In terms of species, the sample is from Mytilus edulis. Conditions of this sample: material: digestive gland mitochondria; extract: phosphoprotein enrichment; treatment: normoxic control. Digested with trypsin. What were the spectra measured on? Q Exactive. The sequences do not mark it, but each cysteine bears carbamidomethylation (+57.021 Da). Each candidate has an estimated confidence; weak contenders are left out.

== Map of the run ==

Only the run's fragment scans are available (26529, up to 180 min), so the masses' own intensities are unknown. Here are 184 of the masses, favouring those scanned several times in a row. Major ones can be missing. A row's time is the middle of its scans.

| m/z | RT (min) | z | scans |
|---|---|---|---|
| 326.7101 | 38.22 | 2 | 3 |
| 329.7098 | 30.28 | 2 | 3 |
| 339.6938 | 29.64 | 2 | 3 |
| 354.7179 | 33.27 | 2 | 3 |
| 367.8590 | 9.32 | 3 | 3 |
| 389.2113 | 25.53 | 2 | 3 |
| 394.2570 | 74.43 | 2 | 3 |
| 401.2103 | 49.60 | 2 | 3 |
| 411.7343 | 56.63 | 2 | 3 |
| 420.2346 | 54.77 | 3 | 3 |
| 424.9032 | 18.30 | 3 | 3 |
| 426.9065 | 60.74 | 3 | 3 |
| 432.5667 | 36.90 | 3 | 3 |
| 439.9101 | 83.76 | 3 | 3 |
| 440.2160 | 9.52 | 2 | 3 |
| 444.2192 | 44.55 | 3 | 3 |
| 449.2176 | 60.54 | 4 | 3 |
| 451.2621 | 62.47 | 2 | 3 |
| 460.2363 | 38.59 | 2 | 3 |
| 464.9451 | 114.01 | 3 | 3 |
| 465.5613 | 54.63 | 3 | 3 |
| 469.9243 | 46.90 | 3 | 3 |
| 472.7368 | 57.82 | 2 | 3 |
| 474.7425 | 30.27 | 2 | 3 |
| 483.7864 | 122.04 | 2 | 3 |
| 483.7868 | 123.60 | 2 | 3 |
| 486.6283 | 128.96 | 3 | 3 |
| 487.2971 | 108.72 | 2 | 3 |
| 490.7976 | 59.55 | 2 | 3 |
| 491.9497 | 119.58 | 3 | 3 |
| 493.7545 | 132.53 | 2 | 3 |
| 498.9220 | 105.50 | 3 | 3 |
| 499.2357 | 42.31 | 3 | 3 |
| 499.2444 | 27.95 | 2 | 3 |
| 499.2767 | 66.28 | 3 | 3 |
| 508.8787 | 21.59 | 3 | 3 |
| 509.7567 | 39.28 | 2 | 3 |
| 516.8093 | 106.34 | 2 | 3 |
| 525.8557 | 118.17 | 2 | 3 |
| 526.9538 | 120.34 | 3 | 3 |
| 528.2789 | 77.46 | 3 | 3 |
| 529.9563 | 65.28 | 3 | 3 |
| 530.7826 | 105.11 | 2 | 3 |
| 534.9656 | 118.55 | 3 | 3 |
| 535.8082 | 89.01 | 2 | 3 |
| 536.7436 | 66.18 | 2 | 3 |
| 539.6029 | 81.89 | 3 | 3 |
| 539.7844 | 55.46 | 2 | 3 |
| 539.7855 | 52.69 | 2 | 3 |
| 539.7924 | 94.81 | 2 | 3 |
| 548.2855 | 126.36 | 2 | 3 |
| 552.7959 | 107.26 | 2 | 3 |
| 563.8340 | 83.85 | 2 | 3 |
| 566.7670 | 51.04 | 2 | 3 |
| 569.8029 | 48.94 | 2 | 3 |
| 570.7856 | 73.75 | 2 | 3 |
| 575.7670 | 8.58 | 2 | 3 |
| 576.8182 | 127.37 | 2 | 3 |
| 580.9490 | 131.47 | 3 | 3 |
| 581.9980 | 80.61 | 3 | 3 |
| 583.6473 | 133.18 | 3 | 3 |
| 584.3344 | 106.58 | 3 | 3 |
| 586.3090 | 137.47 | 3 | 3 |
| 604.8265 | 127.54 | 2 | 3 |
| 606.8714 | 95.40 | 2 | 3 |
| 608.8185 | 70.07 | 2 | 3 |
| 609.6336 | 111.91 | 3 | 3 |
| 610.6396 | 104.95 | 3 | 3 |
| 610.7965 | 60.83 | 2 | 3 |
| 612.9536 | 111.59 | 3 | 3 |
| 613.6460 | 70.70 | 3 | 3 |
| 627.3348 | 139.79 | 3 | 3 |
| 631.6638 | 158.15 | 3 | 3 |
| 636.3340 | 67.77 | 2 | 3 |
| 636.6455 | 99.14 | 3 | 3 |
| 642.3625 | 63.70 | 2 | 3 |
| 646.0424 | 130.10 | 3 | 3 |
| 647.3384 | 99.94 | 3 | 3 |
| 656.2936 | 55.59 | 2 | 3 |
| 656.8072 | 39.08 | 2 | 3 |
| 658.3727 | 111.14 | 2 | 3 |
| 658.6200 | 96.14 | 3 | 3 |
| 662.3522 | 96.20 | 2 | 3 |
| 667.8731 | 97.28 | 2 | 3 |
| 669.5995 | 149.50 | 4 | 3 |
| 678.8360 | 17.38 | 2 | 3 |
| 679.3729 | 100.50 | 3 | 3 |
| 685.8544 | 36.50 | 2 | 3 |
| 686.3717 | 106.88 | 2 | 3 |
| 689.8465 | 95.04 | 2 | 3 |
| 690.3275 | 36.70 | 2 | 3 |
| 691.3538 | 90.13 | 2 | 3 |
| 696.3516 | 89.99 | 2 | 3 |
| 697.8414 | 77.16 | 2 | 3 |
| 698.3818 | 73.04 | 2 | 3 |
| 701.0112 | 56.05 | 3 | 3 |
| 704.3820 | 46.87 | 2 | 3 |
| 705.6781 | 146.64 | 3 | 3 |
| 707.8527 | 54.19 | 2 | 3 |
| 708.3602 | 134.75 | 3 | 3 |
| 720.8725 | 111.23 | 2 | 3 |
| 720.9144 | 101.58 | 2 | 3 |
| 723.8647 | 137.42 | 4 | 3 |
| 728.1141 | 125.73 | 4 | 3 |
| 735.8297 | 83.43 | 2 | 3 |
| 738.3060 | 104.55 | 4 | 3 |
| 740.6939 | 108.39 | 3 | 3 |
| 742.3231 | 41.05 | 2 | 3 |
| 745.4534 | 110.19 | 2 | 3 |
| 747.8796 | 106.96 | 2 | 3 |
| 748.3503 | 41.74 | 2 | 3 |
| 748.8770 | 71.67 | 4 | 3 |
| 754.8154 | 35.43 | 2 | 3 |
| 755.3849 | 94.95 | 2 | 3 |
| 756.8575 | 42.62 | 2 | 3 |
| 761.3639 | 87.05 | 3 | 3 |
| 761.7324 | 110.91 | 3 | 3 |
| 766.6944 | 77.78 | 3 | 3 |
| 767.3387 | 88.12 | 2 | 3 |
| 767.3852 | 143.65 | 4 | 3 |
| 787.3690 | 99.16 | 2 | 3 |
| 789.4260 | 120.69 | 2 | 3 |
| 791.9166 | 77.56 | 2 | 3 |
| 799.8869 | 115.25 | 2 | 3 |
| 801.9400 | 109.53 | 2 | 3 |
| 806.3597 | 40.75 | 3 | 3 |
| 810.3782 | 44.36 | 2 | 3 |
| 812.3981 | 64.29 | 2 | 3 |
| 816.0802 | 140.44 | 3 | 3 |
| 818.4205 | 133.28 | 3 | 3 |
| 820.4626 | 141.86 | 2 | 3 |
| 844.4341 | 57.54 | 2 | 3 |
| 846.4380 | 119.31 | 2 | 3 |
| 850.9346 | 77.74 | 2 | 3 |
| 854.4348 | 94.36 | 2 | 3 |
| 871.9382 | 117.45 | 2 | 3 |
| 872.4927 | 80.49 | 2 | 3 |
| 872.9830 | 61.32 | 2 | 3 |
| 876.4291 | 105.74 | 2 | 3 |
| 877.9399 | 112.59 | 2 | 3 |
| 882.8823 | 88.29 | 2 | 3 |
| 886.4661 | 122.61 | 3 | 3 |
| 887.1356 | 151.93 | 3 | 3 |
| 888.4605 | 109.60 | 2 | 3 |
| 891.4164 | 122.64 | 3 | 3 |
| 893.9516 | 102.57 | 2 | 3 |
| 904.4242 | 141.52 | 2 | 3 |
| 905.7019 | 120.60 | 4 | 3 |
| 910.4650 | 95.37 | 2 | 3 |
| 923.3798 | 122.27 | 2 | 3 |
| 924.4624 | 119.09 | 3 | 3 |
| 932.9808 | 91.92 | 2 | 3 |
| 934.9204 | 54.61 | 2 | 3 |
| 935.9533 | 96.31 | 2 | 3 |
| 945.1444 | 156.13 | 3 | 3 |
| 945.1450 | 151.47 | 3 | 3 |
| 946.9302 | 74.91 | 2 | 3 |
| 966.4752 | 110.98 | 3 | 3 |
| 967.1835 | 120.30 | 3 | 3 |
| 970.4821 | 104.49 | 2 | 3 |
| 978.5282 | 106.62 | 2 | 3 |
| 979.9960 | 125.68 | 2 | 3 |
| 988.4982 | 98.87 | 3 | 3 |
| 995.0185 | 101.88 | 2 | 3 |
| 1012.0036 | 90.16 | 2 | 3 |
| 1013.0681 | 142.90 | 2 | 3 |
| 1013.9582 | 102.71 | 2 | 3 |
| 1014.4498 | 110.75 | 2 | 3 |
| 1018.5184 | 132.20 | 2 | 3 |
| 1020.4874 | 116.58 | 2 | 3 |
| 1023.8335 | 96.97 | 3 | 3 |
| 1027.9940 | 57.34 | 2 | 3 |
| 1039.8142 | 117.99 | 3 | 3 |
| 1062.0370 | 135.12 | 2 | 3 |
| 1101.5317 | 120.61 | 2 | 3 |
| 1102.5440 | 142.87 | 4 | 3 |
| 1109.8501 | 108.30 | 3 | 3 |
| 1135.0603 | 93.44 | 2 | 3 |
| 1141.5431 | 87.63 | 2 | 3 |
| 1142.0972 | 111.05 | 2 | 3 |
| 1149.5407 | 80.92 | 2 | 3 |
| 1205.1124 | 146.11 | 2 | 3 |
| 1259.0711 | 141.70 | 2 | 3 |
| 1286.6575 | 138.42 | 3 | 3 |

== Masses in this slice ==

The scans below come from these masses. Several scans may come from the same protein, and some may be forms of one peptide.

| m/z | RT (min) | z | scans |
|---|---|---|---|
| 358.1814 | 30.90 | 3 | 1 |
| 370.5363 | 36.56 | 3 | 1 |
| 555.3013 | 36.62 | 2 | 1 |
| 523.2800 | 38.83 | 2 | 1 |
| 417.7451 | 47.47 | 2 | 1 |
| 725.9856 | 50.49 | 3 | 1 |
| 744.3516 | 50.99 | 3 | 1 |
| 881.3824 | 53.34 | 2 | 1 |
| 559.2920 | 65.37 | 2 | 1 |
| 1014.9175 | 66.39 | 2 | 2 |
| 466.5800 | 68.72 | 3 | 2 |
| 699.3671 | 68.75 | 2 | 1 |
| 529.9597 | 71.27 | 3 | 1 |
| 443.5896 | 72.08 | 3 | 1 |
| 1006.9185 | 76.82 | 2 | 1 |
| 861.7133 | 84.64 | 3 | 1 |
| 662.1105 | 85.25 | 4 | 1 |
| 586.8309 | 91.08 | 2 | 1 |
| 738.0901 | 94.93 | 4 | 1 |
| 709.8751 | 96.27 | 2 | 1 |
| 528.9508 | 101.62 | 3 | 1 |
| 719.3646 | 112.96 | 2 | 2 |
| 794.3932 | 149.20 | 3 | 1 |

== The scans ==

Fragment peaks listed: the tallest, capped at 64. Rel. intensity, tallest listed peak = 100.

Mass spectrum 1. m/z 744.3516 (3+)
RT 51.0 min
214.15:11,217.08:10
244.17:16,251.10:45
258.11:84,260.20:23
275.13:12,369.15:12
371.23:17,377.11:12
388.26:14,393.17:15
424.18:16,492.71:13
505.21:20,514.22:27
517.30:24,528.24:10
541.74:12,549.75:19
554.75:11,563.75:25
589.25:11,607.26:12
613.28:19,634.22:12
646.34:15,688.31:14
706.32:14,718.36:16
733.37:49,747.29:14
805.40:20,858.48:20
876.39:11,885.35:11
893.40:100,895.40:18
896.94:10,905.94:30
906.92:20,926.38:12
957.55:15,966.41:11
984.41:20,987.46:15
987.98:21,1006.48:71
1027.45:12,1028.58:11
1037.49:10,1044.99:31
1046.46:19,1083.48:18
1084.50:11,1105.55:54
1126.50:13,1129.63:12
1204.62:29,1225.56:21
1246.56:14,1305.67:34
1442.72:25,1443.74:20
Best candidate: AADYSGSHHTVVICSEEQLK
ID confidence: secure, 99%
Assigned peaks: 260.20 (y2), 388.26 (y3), 517.30 (y4), 646.34 (y5), 733.37 (y6), 893.40 (y7), 1006.48 (y8), 1105.55 (y9), 1204.62 (y10), 1305.67 (y11), 1442.72 (y12), 905.94 (y16^2), 1044.99 (y18^2), 258.11 (b3), 514.22 (b10^2), 563.75 (b11^2), 1225.56 (b12), 613.28 (b12^2), 371.23 (y3-NH3), 896.94 (y16-H2O^2), 505.21 (b10-H2O^2), 217.08 (internal-SE), 251.10 (internal-YS), 275.13 (internal-HH), 377.11 (internal-CSE)

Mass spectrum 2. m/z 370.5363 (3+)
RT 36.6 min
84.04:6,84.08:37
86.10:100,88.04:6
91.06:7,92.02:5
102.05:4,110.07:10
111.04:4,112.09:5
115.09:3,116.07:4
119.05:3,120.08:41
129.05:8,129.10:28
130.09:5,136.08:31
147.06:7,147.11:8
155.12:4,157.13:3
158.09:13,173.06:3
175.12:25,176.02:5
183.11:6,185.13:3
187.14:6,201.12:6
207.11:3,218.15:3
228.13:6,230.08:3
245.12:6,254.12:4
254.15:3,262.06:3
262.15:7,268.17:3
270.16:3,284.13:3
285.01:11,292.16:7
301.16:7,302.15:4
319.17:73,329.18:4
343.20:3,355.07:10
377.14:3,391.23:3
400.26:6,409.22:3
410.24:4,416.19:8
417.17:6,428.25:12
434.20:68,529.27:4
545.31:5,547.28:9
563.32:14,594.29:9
Best candidate: YKVTALDGSR
ID confidence: secure, 98%
Assigned peaks: 175.12 (y1), 262.15 (y2), 319.17 (y3), 434.20 (y4), 547.28 (y5), 292.16 (b2), 391.23 (b3), 563.32 (b5), 158.09 (y1-NH3), 245.12 (y2-NH3), 301.16 (y3-H2O), 302.15 (y3-NH3), 416.19 (y4-H2O), 417.17 (y4-NH3), 529.27 (y5-H2O), 545.31 (b5-H2O), 157.13 (internal-AL-CO), 173.06 (internal-DG), 183.11 (internal-VT-H2O), 185.13 (internal-AL), 201.12 (internal-VT), 400.26 (internal-KVTA), 84.08 (imm K-NH3), 86.10 (imm L/I), 88.04 (imm D), 112.09 (imm R-NH3), 136.08 (imm Y)

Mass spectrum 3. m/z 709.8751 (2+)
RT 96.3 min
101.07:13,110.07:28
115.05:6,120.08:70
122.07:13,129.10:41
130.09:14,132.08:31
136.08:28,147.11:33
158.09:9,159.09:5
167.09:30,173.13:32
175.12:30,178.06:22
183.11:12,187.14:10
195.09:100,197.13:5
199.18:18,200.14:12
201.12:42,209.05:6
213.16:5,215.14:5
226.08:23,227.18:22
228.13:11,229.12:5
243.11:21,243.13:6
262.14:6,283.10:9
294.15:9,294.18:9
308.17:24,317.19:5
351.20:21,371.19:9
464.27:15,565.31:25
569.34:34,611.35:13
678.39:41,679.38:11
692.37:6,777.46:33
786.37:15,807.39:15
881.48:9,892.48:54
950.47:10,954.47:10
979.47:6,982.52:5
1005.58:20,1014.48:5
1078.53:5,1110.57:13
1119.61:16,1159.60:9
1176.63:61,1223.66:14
Best candidate: NQGNLDVLTFAAR
ID confidence: secure, 99%
Assigned peaks: 175.12 (y1), 317.19 (y3), 565.31 (y5), 678.39 (y6), 777.46 (y7), 892.48 (y8), 1005.58 (y9), 1119.61 (y10), 1176.63 (y11), 243.11 (b2), 158.09 (y1-NH3), 1159.60 (y11-NH3), 226.08 (b2-NH3), 283.10 (b3-NH3), 101.07 (imm Q), 120.08 (imm F)

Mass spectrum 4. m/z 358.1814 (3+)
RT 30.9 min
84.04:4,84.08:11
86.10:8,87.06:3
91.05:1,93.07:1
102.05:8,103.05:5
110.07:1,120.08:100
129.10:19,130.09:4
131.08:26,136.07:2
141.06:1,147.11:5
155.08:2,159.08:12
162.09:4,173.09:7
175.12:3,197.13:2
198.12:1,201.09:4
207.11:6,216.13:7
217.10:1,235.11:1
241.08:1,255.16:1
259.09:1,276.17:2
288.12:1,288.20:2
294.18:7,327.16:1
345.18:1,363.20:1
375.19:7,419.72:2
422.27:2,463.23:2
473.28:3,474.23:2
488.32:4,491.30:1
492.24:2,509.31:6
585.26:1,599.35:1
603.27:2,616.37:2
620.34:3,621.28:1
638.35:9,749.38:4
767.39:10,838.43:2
Best candidate: FSAEESKFK
ID confidence: secure, 99%
Assigned peaks: 147.11 (y1), 294.18 (y2), 422.27 (y3), 509.31 (y4), 255.16 (y4^2), 638.35 (y5), 767.39 (y6), 838.43 (y7), 419.72 (y7^2), 463.23 (y8^2), 235.11 (b2), 129.10 (y1-H2O), 130.09 (y1-NH3), 276.17 (y2-H2O), 491.30 (y4-H2O), 620.34 (y5-H2O), 749.38 (y6-H2O), 375.19 (y6-H2O^2), 217.10 (b2-H2O), 207.11 (a2), 131.08 (internal-SA-CO), 141.06 (internal-SA-H2O), 159.08 (internal-SA), 173.09 (internal-AE-CO), 198.12 (internal-SK-H2O), 201.09 (internal-AE), 216.13 (internal-SK), 241.08 (internal-EE-H2O), 259.09 (internal-EE), 288.12 (internal-SAE), 363.20 (internal-SKF), 492.24 (internal-ESKF), 84.04 (imm E-H2O), 84.08 (imm K-NH3), 102.05 (imm E), 120.08 (imm F)

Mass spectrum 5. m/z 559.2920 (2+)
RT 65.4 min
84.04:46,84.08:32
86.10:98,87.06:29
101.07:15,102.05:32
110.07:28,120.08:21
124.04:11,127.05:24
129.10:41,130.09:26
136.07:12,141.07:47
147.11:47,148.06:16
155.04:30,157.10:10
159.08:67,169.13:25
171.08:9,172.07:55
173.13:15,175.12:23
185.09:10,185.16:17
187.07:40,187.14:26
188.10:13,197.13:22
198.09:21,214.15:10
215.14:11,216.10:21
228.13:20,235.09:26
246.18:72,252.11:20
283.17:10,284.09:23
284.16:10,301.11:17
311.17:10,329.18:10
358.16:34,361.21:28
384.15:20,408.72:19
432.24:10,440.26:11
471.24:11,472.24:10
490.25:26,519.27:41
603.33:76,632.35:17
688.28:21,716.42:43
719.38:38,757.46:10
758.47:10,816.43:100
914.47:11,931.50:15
Best candidate: GENTILEDVK
ID confidence: secure, 99%
Assigned peaks: 147.11 (y1), 246.18 (y2), 361.21 (y3), 490.25 (y4), 603.33 (y5), 716.42 (y6), 931.50 (y8), 187.07 (b2), 301.11 (b3), 129.10 (y1-H2O), 130.09 (y1-NH3), 472.24 (y4-H2O), 914.47 (y8-NH3), 284.09 (b3-NH3), 384.15 (b4-H2O), 159.08 (a2), 311.17 (internal-NTI-H2O), 329.18 (internal-NTI), 358.16 (internal-LED), 471.24 (internal-ILED), 84.04 (imm E-H2O), 84.08 (imm K-NH3), 86.10 (imm L/I), 87.06 (imm N), 102.05 (imm E)

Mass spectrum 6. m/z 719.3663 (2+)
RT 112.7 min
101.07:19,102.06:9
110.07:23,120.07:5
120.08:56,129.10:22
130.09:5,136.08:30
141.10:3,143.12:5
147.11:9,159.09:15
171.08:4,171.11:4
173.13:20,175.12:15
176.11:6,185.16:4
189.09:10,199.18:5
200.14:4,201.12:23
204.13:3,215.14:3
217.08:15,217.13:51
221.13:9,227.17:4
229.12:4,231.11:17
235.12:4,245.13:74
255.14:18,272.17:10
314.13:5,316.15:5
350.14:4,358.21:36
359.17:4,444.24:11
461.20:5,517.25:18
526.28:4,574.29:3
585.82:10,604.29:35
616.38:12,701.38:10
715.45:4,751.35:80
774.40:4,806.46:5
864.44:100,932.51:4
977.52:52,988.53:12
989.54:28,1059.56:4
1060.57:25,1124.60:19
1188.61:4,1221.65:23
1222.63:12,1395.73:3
Best candidate: SEPFIIFSGGMPR
ID confidence: secure, 99%
Assigned peaks: 175.12 (y1), 272.17 (y2), 517.25 (y5), 604.29 (y6), 751.35 (y7), 864.44 (y8), 977.52 (y9), 1124.60 (y10), 1221.65 (y11), 217.08 (b2), 314.13 (b3), 461.20 (b4), 574.29 (b5), 255.14 (y2-NH3), 189.09 (a2), 199.18 (internal-II-CO), 217.13 (internal-PF-CO), 227.17 (internal-II), 245.13 (internal-PF), 358.21 (internal-PFI), 102.06 (imm E), 120.08 (imm F)

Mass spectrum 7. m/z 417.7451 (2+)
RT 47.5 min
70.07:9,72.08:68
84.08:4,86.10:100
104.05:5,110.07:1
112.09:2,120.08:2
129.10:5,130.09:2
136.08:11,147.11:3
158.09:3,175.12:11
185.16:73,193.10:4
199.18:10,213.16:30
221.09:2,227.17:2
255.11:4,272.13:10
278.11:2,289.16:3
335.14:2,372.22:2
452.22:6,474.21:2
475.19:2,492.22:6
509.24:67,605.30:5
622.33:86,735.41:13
Best candidate: VLIGYNR
ID confidence: secure, 99%
Assigned peaks: 175.12 (y1), 289.16 (y2), 452.22 (y3), 509.24 (y4), 622.33 (y5), 735.41 (y6), 213.16 (b2), 158.09 (y1-NH3), 272.13 (y2-NH3), 492.22 (y4-NH3), 605.30 (y5-NH3), 185.16 (a2), 193.10 (internal-GY-CO), 199.18 (internal-LI-CO), 221.09 (internal-GY), 227.17 (internal-LI), 278.11 (internal-YN), 335.14 (internal-GYN), 72.08 (imm V), 86.10 (imm L/I), 112.09 (imm R-NH3), 136.08 (imm Y)

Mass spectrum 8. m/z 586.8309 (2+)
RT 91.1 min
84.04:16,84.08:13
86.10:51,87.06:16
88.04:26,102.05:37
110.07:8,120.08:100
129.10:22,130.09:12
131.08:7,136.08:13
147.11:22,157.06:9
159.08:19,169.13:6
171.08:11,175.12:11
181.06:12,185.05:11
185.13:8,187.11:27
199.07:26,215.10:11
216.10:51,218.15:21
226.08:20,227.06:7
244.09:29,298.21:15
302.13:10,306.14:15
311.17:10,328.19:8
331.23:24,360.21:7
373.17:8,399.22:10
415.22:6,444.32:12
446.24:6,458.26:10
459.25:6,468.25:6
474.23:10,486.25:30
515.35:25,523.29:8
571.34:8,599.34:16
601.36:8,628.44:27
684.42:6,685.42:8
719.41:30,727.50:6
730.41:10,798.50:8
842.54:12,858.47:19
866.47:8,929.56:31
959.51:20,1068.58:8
Best candidate: NESDVIAIIAK
ID confidence: secure, 99%
Assigned peaks: 147.11 (y1), 218.15 (y2), 331.23 (y3), 444.32 (y4), 515.35 (y5), 628.44 (y6), 727.50 (y7), 842.54 (y8), 929.56 (y9), 244.09 (b2), 129.10 (y1-H2O), 130.09 (y1-NH3), 226.08 (b2-H2O), 227.06 (b2-NH3), 87.06 (a1), 216.10 (a2), 298.21 (internal-IAI), 302.13 (internal-SDV), 328.19 (internal-DVI), 399.22 (internal-DVIA), 415.22 (internal-SDVI), 84.04 (imm E-H2O), 84.08 (imm K-NH3), 86.10 (imm L/I), 88.04 (imm D), 102.05 (imm E)

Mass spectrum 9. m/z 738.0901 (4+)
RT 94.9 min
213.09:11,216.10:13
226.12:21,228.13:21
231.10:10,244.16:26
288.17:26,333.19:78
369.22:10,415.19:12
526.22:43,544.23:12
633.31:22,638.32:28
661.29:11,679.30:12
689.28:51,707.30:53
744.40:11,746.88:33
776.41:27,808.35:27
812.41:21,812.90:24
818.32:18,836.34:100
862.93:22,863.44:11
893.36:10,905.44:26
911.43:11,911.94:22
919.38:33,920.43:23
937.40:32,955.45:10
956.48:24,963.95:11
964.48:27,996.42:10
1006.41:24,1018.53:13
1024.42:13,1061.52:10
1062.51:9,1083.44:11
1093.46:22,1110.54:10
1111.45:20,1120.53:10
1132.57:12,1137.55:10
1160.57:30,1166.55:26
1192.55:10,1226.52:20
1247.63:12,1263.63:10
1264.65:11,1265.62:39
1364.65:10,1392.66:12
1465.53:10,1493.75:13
Best candidate: EEREYETSSNTMNIVSDRDNFVWK
ID confidence: secure, 99%
Assigned peaks: 333.19 (y2), 1166.55 (y9), 1265.62 (y10), 633.31 (y10^2), 746.88 (y12^2), 812.41 (y13^2), 862.93 (y14^2), 415.19 (b3), 544.23 (b4), 707.30 (b5), 836.34 (b6), 937.40 (b7), 1024.42 (b8), 1111.45 (b9), 1061.52 (y8-H2O), 1062.51 (y8-NH3), 1247.63 (y10-H2O), 911.43 (y15-NH3^2), 526.22 (b4-H2O), 689.28 (b5-H2O), 818.32 (b6-H2O), 919.38 (b7-H2O), 1006.41 (b8-H2O), 231.10 (a2), 679.30 (a5), 996.42 (a8), 216.10 (internal-NT), 228.13 (internal-NI), 911.94 (y15-NH3^2 iso1)

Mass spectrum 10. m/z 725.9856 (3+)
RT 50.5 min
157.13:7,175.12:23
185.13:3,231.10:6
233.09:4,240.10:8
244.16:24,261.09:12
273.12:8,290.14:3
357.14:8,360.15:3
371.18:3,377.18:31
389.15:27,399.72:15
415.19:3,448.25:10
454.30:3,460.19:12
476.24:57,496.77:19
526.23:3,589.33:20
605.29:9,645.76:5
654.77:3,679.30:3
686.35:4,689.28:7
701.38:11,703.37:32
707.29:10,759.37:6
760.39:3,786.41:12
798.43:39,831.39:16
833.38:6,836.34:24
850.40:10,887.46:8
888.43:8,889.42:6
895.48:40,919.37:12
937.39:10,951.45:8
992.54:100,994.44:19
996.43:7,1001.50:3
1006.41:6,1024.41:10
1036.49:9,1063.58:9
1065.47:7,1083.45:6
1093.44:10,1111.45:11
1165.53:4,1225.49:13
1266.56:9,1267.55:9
Against scan 9, this peptide measures about 773.40 Da lighter. The peaks in common include that scan's b3, b5, b6, b7, b8 and b9.
Best candidate: EEREYETSSNTM[+15.9949]NIVSDR
ID confidence: secure, 99%
Assigned peaks: 175.12 (y1), 290.14 (y2), 377.18 (y3), 476.24 (y4), 589.33 (y5), 703.37 (y6), 850.40 (y7), 951.45 (y8), 415.19 (b3), 707.29 (b5), 836.34 (b6), 937.39 (b7), 1024.41 (b8), 1111.45 (b9), 1225.49 (b10), 273.12 (y2-NH3), 360.15 (y3-NH3), 686.35 (y6-NH3), 786.41 (y7-CH4SO), 833.38 (y7-NH3), 887.46 (y8-CH4SO), 1001.50 (y9-CH4SO), 526.23 (b4-H2O), 689.28 (b5-H2O), 919.37 (b7-H2O), 460.19 (b7-H2O^2), 1006.41 (b8-H2O), 1093.44 (b9-H2O), 654.77 (b11-H2O^2), 231.10 (a2), 679.30 (a5), 1083.45 (a9)

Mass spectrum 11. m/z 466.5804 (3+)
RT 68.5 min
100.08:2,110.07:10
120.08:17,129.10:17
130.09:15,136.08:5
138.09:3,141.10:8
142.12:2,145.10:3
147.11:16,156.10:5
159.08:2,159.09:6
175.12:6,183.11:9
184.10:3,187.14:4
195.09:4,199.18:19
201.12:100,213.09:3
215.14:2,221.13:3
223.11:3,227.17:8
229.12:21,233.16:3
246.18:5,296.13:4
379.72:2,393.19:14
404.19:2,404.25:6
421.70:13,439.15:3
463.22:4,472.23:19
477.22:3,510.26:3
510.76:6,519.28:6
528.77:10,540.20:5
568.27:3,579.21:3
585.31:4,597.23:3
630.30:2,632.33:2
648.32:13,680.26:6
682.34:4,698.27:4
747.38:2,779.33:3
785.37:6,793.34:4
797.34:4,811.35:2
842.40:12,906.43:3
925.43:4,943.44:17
Best candidate: DLLLTGHEDGTVK
ID confidence: secure, 99%
Assigned peaks: 147.11 (y1), 246.18 (y2), 404.25 (y4), 519.28 (y5), 648.32 (y6), 785.37 (y7), 393.19 (y7^2), 842.40 (y8), 421.70 (y8^2), 943.44 (y9), 472.23 (y9^2), 528.77 (y10^2), 585.31 (y11^2), 229.12 (b2), 129.10 (y1-H2O), 130.09 (y1-NH3), 630.30 (y6-H2O), 925.43 (y9-H2O), 463.22 (y9-H2O^2), 201.12 (a2), 159.08 (internal-TG), 187.14 (internal-LT-CO), 195.09 (internal-GH), 199.18 (internal-LL-CO), 215.14 (internal-LT), 227.17 (internal-LL), 296.13 (internal-TGH), 439.15 (internal-GHED), 110.07 (imm H)

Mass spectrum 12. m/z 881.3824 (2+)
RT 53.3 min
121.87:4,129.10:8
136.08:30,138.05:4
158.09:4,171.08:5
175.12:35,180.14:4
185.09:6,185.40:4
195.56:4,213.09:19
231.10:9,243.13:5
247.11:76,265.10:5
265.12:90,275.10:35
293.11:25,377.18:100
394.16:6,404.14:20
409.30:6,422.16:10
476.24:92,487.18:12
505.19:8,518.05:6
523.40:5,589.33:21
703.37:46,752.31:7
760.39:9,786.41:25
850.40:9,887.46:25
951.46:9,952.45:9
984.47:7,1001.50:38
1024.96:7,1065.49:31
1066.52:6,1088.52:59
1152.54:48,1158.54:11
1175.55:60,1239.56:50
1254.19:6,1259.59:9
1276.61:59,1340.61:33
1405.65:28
Against scan 10, this peptide measures about 414.18 Da lighter. Shared peaks include that scan's y1, y3, y4, y5, y6, y7 and y8. Shifted by that mass: that scan's b5 to 293.11 (b2 here), b6 to 422.16 (b3 here).
Best candidate: EYETSSNTM[+15.9949]NIVSDR
ID confidence: secure, 99%
Assigned peaks: 175.12 (y1), 377.18 (y3), 476.24 (y4), 589.33 (y5), 703.37 (y6), 850.40 (y7), 951.46 (y8), 1065.49 (y9), 1152.54 (y10), 1239.56 (y11), 1340.61 (y12), 293.11 (b2), 422.16 (b3), 158.09 (y1-NH3), 786.41 (y7-CH4SO), 887.46 (y8-CH4SO), 1088.52 (y10-CH4SO), 1276.61 (y12-CH4SO), 1405.65 (y13-CH4SO), 275.10 (b2-H2O), 404.14 (b3-H2O), 505.19 (b4-H2O), 265.12 (a2), 394.16 (a3), 213.09 (internal-ET-H2O), 231.10 (internal-ET), 136.08 (imm Y)

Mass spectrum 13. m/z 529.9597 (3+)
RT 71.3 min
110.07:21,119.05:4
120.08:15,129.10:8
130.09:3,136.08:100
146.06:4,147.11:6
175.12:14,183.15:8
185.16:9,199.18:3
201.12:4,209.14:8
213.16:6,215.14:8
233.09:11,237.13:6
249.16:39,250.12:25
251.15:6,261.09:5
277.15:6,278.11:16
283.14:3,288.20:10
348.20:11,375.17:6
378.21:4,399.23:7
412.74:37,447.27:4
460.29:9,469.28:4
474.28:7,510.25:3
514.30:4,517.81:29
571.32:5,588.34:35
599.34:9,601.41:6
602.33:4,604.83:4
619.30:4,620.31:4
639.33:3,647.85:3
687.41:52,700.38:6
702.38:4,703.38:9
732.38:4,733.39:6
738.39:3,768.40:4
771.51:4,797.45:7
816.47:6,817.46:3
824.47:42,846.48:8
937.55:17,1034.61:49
Best candidate: LYNYPLHVQTLAR
ID confidence: secure, 99%
Assigned peaks: 175.12 (y1), 460.29 (y4), 588.34 (y5), 687.41 (y6), 824.47 (y7), 412.74 (y7^2), 937.55 (y8), 469.28 (y8^2), 1034.61 (y9), 517.81 (y9^2), 599.34 (y10^2), 277.15 (b2), 571.32 (y5-NH3), 647.85 (y11-NH3^2), 249.16 (a2), 209.14 (internal-HV-CO), 215.14 (internal-TL), 237.13 (internal-HV), 250.12 (internal-YN-CO), 251.15 (internal-LH), 278.11 (internal-YN), 348.20 (internal-PLH), 375.17 (internal-NYP), 110.07 (imm H), 136.08 (imm Y)

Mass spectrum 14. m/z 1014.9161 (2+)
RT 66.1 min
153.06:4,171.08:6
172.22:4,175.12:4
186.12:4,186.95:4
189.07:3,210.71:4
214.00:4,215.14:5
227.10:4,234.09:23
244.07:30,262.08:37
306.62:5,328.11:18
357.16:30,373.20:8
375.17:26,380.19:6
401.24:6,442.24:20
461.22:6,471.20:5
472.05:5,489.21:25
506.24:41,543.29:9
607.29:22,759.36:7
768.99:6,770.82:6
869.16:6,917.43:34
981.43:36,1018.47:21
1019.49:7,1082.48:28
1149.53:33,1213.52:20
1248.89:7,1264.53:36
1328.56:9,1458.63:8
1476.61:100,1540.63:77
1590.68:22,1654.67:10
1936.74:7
Best candidate: CTLNPDDMTGTSETPM[+15.9949]SR
ID confidence: secure, 99%
Assigned peaks: 175.12 (y1), 506.24 (y4), 607.29 (y5), 981.43 (y9), 1082.48 (y10), 1213.52 (y11), 1328.56 (y12), 1540.63 (y14), 770.82 (y14^2), 1654.67 (y15), 262.08 (b2), 375.17 (b3), 489.21 (b4), 442.24 (y4-CH4SO), 543.29 (y5-CH4SO), 759.36 (y7-CH4SO), 917.43 (y9-CH4SO), 244.07 (b2-H2O), 357.16 (b3-H2O), 471.20 (b4-H2O), 234.09 (a2), 461.22 (a4), 215.14 (internal-TL), 328.11 (internal-PDD)

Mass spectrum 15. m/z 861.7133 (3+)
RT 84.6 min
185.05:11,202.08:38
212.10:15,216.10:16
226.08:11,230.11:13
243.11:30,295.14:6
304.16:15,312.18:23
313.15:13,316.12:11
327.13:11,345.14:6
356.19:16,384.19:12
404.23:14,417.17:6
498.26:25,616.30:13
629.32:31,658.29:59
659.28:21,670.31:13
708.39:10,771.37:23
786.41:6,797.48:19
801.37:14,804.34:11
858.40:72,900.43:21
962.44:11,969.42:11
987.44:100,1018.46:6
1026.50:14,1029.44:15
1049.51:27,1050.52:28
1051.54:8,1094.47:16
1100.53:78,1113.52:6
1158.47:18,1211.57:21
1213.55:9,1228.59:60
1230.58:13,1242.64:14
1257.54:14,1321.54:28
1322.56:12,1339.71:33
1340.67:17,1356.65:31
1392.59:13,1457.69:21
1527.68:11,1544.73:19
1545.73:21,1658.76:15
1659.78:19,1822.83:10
Best candidate: NSNTDQTYNSTQQLESLCWHR isolated at M+1
ID confidence: uncertain, 50%
Could also be: NSNTDQTYN[+0.9840]STQQLESLCWHR (uncertain, 40%); NSNTDQ[+0.9840]TYNSTQQLESLCWHR (outside chance, 5%)
Either deamidation, or the instrument picked a heavier isotope.
Assigned peaks for the leading candidate: 312.18 (y2), 498.26 (y3), 658.29 (y4), 771.37 (y5), 858.40 (y6), 987.44 (y7), 1100.53 (y8), 1228.59 (y9), 1356.65 (y10), 1457.69 (y11), 1544.73 (y12), 1658.76 (y13), 202.08 (b2), 316.12 (b3), 417.17 (b4), 969.42 (y7-H2O), 1211.57 (y9-NH3), 670.31 (y10-NH3^2), 1527.68 (y12-NH3), 185.05 (b2-NH3), 212.10 (internal-QT-H2O), 216.10 (internal-NT), 230.11 (internal-QT), 327.13 (internal-TDQ-H2O), 345.14 (internal-TDQ), 1545.73 (y12 iso1), 1659.78 (y13 iso1)

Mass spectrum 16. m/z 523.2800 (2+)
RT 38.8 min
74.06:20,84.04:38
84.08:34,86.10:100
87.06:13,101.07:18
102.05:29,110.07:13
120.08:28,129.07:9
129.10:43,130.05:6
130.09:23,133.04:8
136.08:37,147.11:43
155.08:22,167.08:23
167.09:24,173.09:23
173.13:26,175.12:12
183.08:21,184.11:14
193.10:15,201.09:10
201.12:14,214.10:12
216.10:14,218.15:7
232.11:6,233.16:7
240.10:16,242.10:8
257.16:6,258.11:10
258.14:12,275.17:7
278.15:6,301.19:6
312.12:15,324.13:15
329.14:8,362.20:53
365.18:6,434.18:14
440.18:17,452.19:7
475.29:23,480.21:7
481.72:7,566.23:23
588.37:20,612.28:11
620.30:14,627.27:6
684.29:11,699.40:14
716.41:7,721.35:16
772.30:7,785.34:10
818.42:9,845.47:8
Best candidate: EAEQLISQK
ID confidence: secure, 99%
Assigned peaks: 147.11 (y1), 275.17 (y2), 362.20 (y3), 475.29 (y4), 588.37 (y5), 845.47 (y7), 201.09 (b2), 129.10 (y1-H2O), 130.09 (y1-NH3), 257.16 (y2-H2O), 258.14 (y2-NH3), 699.40 (y6-NH3), 183.08 (b2-H2O), 312.12 (b3-H2O), 440.18 (b4-H2O), 102.05 (a1), 173.09 (a2), 329.14 (internal-AEQ), 84.04 (imm E-H2O), 84.08 (imm K-NH3), 86.10 (imm L/I), 101.07 (imm Q)

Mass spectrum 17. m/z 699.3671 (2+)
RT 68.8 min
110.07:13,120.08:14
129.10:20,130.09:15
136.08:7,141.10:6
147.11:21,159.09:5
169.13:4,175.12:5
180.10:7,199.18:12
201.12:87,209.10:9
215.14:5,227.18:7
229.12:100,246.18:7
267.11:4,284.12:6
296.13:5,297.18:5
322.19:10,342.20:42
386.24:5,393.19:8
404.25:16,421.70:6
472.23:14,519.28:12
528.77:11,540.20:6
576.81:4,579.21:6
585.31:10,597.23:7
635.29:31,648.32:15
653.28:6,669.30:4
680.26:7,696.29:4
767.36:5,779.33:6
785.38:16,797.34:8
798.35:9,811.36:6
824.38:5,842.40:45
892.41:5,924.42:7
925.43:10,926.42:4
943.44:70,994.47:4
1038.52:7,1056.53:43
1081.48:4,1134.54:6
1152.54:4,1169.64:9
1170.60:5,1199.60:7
The same neutral mass as scan 11, in a different charge state and at about the same time. Shared peaks include scan 11's y7, y7^2, y8, y8^2, y9, y9^2, y10^2 and y11^2.
Best candidate: DLLLTGHEDGTVK
ID confidence: secure, 99%
Assigned peaks: 147.11 (y1), 246.18 (y2), 404.25 (y4), 519.28 (y5), 648.32 (y6), 785.38 (y7), 393.19 (y7^2), 842.40 (y8), 421.70 (y8^2), 943.44 (y9), 472.23 (y9^2), 1056.53 (y10), 528.77 (y10^2), 585.31 (y11^2), 229.12 (b2), 342.20 (b3), 994.47 (b9), 1152.54 (b11), 129.10 (y1-H2O), 130.09 (y1-NH3), 386.24 (y4-H2O), 824.38 (y8-H2O), 925.43 (y9-H2O), 926.42 (y9-NH3), 1038.52 (y10-H2O), 1134.54 (b11-H2O), 201.12 (a2), 199.18 (internal-LL-CO), 215.14 (internal-LT), 227.18 (internal-LL), 267.11 (internal-HE), 296.13 (internal-TGH), 110.07 (imm H)

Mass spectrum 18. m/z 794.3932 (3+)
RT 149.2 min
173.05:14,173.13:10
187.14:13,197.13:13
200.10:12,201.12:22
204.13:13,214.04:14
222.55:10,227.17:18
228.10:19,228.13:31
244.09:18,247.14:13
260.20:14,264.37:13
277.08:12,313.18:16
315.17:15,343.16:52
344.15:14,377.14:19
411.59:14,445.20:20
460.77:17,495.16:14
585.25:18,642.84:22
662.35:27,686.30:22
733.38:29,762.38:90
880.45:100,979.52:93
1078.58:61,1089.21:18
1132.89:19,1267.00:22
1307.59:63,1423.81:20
Best candidate: VQDDEVGDGTTSVVVFACELLK
ID confidence: probable, 90%
Assigned peaks: 260.20 (y2), 187.14 (y3^2), 662.35 (y5), 733.38 (y6), 880.45 (y7), 979.52 (y8), 1078.58 (y9), 228.13 (b2), 343.16 (b3), 686.30 (b6), 315.17 (a3), 173.05 (internal-GD), 227.17 (internal-LL), 244.09 (internal-QD), 247.14 (internal-VF)

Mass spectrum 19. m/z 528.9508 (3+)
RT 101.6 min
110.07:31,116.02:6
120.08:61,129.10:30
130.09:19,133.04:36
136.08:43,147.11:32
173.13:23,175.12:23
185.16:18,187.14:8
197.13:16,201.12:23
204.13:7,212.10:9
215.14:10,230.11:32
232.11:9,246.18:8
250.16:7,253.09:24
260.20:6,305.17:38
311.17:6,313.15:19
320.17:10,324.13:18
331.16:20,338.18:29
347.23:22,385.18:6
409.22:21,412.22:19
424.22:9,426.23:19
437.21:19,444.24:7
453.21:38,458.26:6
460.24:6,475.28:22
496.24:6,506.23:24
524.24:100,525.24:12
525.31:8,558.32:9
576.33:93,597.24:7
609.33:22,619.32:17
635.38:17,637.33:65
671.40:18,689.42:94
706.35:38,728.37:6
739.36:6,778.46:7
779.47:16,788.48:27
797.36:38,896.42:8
Best candidate: SIHDALCVLTQTVK
ID confidence: secure, 99%
Assigned peaks: 147.11 (y1), 246.18 (y2), 347.23 (y3), 475.28 (y4), 576.33 (y5), 689.42 (y6), 788.48 (y7), 201.12 (b2), 338.18 (b3), 453.21 (b4), 524.24 (b5), 637.33 (b6), 797.36 (b7), 896.42 (b8), 129.10 (y1-H2O), 130.09 (y1-NH3), 458.26 (y4-NH3), 558.32 (y5-H2O), 671.40 (y6-H2O), 320.17 (b3-H2O), 506.23 (b5-H2O), 619.32 (b6-H2O), 173.13 (a2), 609.33 (a6), 187.14 (internal-LT-CO), 197.13 (internal-LT-H2O), 212.10 (internal-TQ-H2O), 215.14 (internal-LT), 230.11 (internal-TQ), 253.09 (internal-HD), 313.15 (internal-TQT-H2O), 324.13 (internal-HDA), 331.16 (internal-TQT), 437.21 (internal-IHDA), 444.24 (internal-LTQT), 110.07 (imm H), 133.04 (imm C(cam))

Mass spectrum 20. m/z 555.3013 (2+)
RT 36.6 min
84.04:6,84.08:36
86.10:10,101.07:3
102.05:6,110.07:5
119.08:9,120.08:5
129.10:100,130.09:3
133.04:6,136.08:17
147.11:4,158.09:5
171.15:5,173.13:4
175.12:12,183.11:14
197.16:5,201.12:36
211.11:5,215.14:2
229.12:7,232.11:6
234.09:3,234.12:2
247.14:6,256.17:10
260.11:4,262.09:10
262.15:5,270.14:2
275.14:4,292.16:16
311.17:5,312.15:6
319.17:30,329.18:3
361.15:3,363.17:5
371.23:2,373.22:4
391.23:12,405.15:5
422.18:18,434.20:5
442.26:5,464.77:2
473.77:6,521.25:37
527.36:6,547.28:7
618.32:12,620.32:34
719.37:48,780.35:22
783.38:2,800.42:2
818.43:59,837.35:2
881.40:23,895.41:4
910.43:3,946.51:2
The same neutral mass as scan 2, at another charge and at about the same time. Recurring here: scan 2's b2, b3, y1, y2, y3, y4 and y5.
Best candidate: YKVTALDGSR
ID confidence: secure, 99%
Assigned peaks: 175.12 (y1), 262.15 (y2), 319.17 (y3), 434.20 (y4), 547.28 (y5), 618.32 (y6), 719.37 (y7), 818.43 (y8), 473.77 (y9^2), 292.16 (b2), 391.23 (b3), 158.09 (y1-NH3), 800.42 (y8-H2O), 464.77 (y9-H2O^2), 275.14 (b2-NH3), 373.22 (b3-H2O), 84.08 (imm K-NH3), 86.10 (imm L/I), 136.08 (imm Y)
Apparently also in the isolation window: EVTCVVCSR [z=2] - 229.12 (b2), 422.18 (y3), 521.25 (y4), 620.32 (y5), 780.35 (y6), 881.40 (y7)

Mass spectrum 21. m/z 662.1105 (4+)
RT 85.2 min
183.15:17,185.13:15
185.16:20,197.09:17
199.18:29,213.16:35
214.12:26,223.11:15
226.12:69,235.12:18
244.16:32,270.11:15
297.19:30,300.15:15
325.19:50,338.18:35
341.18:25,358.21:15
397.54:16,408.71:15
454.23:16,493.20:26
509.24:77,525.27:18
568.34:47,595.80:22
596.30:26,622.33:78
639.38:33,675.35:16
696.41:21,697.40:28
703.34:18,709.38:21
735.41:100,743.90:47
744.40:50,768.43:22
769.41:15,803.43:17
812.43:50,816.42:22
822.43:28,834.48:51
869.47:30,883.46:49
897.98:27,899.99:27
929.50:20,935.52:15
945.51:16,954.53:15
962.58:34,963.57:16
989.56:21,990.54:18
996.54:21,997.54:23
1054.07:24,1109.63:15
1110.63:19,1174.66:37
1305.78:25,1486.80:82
Best candidate: VNPGAVEAIAVHPTNPDKVLIGYNR isolated at M+1
ID confidence: probable, 90%
Assigned peaks: 509.24 (y4), 622.33 (y5), 735.41 (y6), 834.48 (y7), 962.58 (y8), 1174.66 (y10), 1486.80 (y13), 743.90 (y13^2), 812.43 (y14^2), 1054.07 (y19^2), 214.12 (b2), 803.43 (y14-H2O^2), 945.51 (y17-NH3^2), 197.09 (b2-NH3), 226.12 (internal-PGA), 300.15 (internal-AVE), 325.19 (internal-PGAV), 341.18 (internal-PDK), 454.23 (internal-PGAVE), 525.27 (internal-PGAVEA), 744.40 (y13^2 iso1)

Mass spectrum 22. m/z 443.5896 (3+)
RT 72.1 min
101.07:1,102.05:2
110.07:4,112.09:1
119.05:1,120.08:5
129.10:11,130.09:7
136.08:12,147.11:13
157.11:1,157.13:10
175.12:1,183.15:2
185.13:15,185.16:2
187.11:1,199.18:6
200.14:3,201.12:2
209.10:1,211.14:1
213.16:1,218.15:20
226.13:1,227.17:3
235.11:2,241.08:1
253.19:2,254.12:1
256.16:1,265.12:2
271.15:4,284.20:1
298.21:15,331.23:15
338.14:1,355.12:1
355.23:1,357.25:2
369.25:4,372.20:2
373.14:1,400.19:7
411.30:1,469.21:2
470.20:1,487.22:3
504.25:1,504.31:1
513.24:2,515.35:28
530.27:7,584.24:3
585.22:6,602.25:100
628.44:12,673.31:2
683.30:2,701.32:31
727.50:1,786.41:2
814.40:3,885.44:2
Against scan 8, this peptide measures about 156.10 Da heavier. Shared peaks include scan 8's y1, y2, y3, y5, y6 and y7. Moved by the same mass: scan 8's b2 to 400.19 (b3 here).
Best candidate: RNESDVIAIIAK
ID confidence: secure, 99%
Assigned peaks: 147.11 (y1), 218.15 (y2), 331.23 (y3), 515.35 (y5), 628.44 (y6), 727.50 (y7), 271.15 (b2), 400.19 (b3), 487.22 (b4), 602.25 (b5), 701.32 (b6), 814.40 (b7), 885.44 (b8), 129.10 (y1-H2O), 130.09 (y1-NH3), 200.14 (y2-H2O), 201.12 (y2-NH3), 254.12 (b2-NH3), 469.21 (b4-H2O), 235.11 (b4-H2O^2), 584.24 (b5-H2O), 585.22 (b5-NH3), 683.30 (b6-H2O), 372.20 (a3), 786.41 (a7), 157.13 (internal-IA-CO), 185.13 (internal-IA), 185.16 (internal-VI-CO), 199.18 (internal-II-CO), 213.16 (internal-VI), 227.17 (internal-II), 284.20 (internal-VIA), 298.21 (internal-IAI), 369.25 (internal-AIIA), 411.30 (internal-IAII), 102.05 (imm E), 112.09 (imm R-NH3)

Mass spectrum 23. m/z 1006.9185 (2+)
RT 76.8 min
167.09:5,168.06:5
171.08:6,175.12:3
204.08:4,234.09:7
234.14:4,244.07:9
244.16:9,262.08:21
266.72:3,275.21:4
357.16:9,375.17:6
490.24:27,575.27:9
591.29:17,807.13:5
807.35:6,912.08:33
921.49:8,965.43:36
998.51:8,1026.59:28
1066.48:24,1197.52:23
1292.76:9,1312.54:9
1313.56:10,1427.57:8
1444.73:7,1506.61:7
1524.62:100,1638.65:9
Against scan 14, this peptide measures about 16.00 Da lighter. Shared peaks include scan 14's b2, b3 and y1. Moved by the same mass: scan 14's y4 to 490.24, y5 to 591.29, y9 to 965.43, y10 to 1066.48, y11 to 1197.52.
Best candidate: CTLNPDDMTGTSETPMSR
ID confidence: secure, 99%
Assigned peaks: 175.12 (y1), 490.24 (y4), 591.29 (y5), 807.35 (y7), 965.43 (y9), 1066.48 (y10), 1197.52 (y11), 1312.54 (y12), 1427.57 (y13), 1524.62 (y14), 1638.65 (y15), 262.08 (b2), 375.17 (b3), 1506.61 (y14-H2O), 244.07 (b2-H2O), 357.16 (b3-H2O), 234.09 (a2)

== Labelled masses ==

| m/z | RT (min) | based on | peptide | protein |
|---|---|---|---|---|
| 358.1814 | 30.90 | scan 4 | FSAEESKFK | LLGL (A0A8S3PRL2) |
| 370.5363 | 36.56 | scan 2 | YKVTALDGSR | LLGL (A0A8S3PRL2) |
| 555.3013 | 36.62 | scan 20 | YKVTALDGSR | LLGL (A0A8S3PRL2) |
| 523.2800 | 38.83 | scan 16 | EAEQLISQK | T-complex protein 1 subunit beta (A0A8S3QKL6) |
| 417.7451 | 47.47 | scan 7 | VLIGYNR | LLGL (A0A8S3PRL2) |
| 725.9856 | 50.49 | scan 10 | EEREYETSSNTM[+15.9949]NIVSDR | LLGL (A0A8S3PRL2) |
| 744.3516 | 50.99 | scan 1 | AADYSGSHHTVVICSEEQLK | LLGL (A0A8S3PRL2) |
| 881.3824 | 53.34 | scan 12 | EYETSSNTM[+15.9949]NIVSDR | LLGL (A0A8S3PRL2) |
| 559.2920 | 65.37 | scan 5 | GENTILEDVK | LLGL (A0A8S3PRL2) |
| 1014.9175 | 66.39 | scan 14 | CTLNPDDMTGTSETPM[+15.9949]SR | LLGL (A0A8S3PRL2) |
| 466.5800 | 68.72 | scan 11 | DLLLTGHEDGTVK | LLGL (A0A8S3PRL2) |
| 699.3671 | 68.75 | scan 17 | DLLLTGHEDGTVK | LLGL (A0A8S3PRL2) |
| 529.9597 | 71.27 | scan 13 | LYNYPLHVQTLAR | Acyl-CoA dehydrogenase family member 11 (A0A8S3VH60) |
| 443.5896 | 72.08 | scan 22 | RNESDVIAIIAK | LLGL (A0A8S3PRL2) |
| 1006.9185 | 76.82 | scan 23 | CTLNPDDMTGTSETPMSR | LLGL (A0A8S3PRL2) |
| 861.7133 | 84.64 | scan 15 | NSNTDQTYNSTQQLESLCWHR isolated at M+1 (uncertain) | LLGL (A0A8S3PRL2) |
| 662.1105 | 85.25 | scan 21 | VNPGAVEAIAVHPTNPDKVLIGYNR isolated at M+1 | LLGL (A0A8S3PRL2) |
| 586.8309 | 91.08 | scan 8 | NESDVIAIIAK | LLGL (A0A8S3PRL2) |
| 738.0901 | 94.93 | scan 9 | EEREYETSSNTMNIVSDRDNFVWK | LLGL (A0A8S3PRL2) |
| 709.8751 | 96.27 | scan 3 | NQGNLDVLTFAAR | Acyl-CoA dehydrogenase family member 11 (A0A8S3VH60) |
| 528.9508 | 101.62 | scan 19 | SIHDALCVLTQTVK | T-complex protein 1 subunit beta (A0A8S3QKL6) |
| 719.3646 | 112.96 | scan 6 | SEPFIIFSGGMPR | LLGL (A0A8S3PRL2) |
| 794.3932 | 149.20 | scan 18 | VQDDEVGDGTTSVVVFACELLK | T-complex protein 1 subunit beta (A0A8S3QKL6) |

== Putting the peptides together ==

- Scans 1, 2, 4, 5, 6, 7, 8, 9, 10, 11, 12, 14, 15, 17, 20, 21, 22 and 23: 15 peptides of LLGL (MEDL_1869, A0A8S3PRL2). These scans cover residues 315-324, 328-336, 389-413, 423-443, 494-506, 641-653, 741-764, 831-848, 969-980, 1016-1035 and 1048-1057 of its 1328 residues.
- Scans 3 and 13: 2 peptides of Acyl-CoA dehydrogenase family member 11 (MEDL_67430, A0A8S3VH60). These scans cover residues 183-195 and 274-286 of its 349 residues.
- Scans 16, 18 and 19: 3 peptides of T-complex protein 1 subunit beta (MEDL_12090, A0A8S3QKL6). These scans cover residues 99-129 and 398-411 of its 642 residues.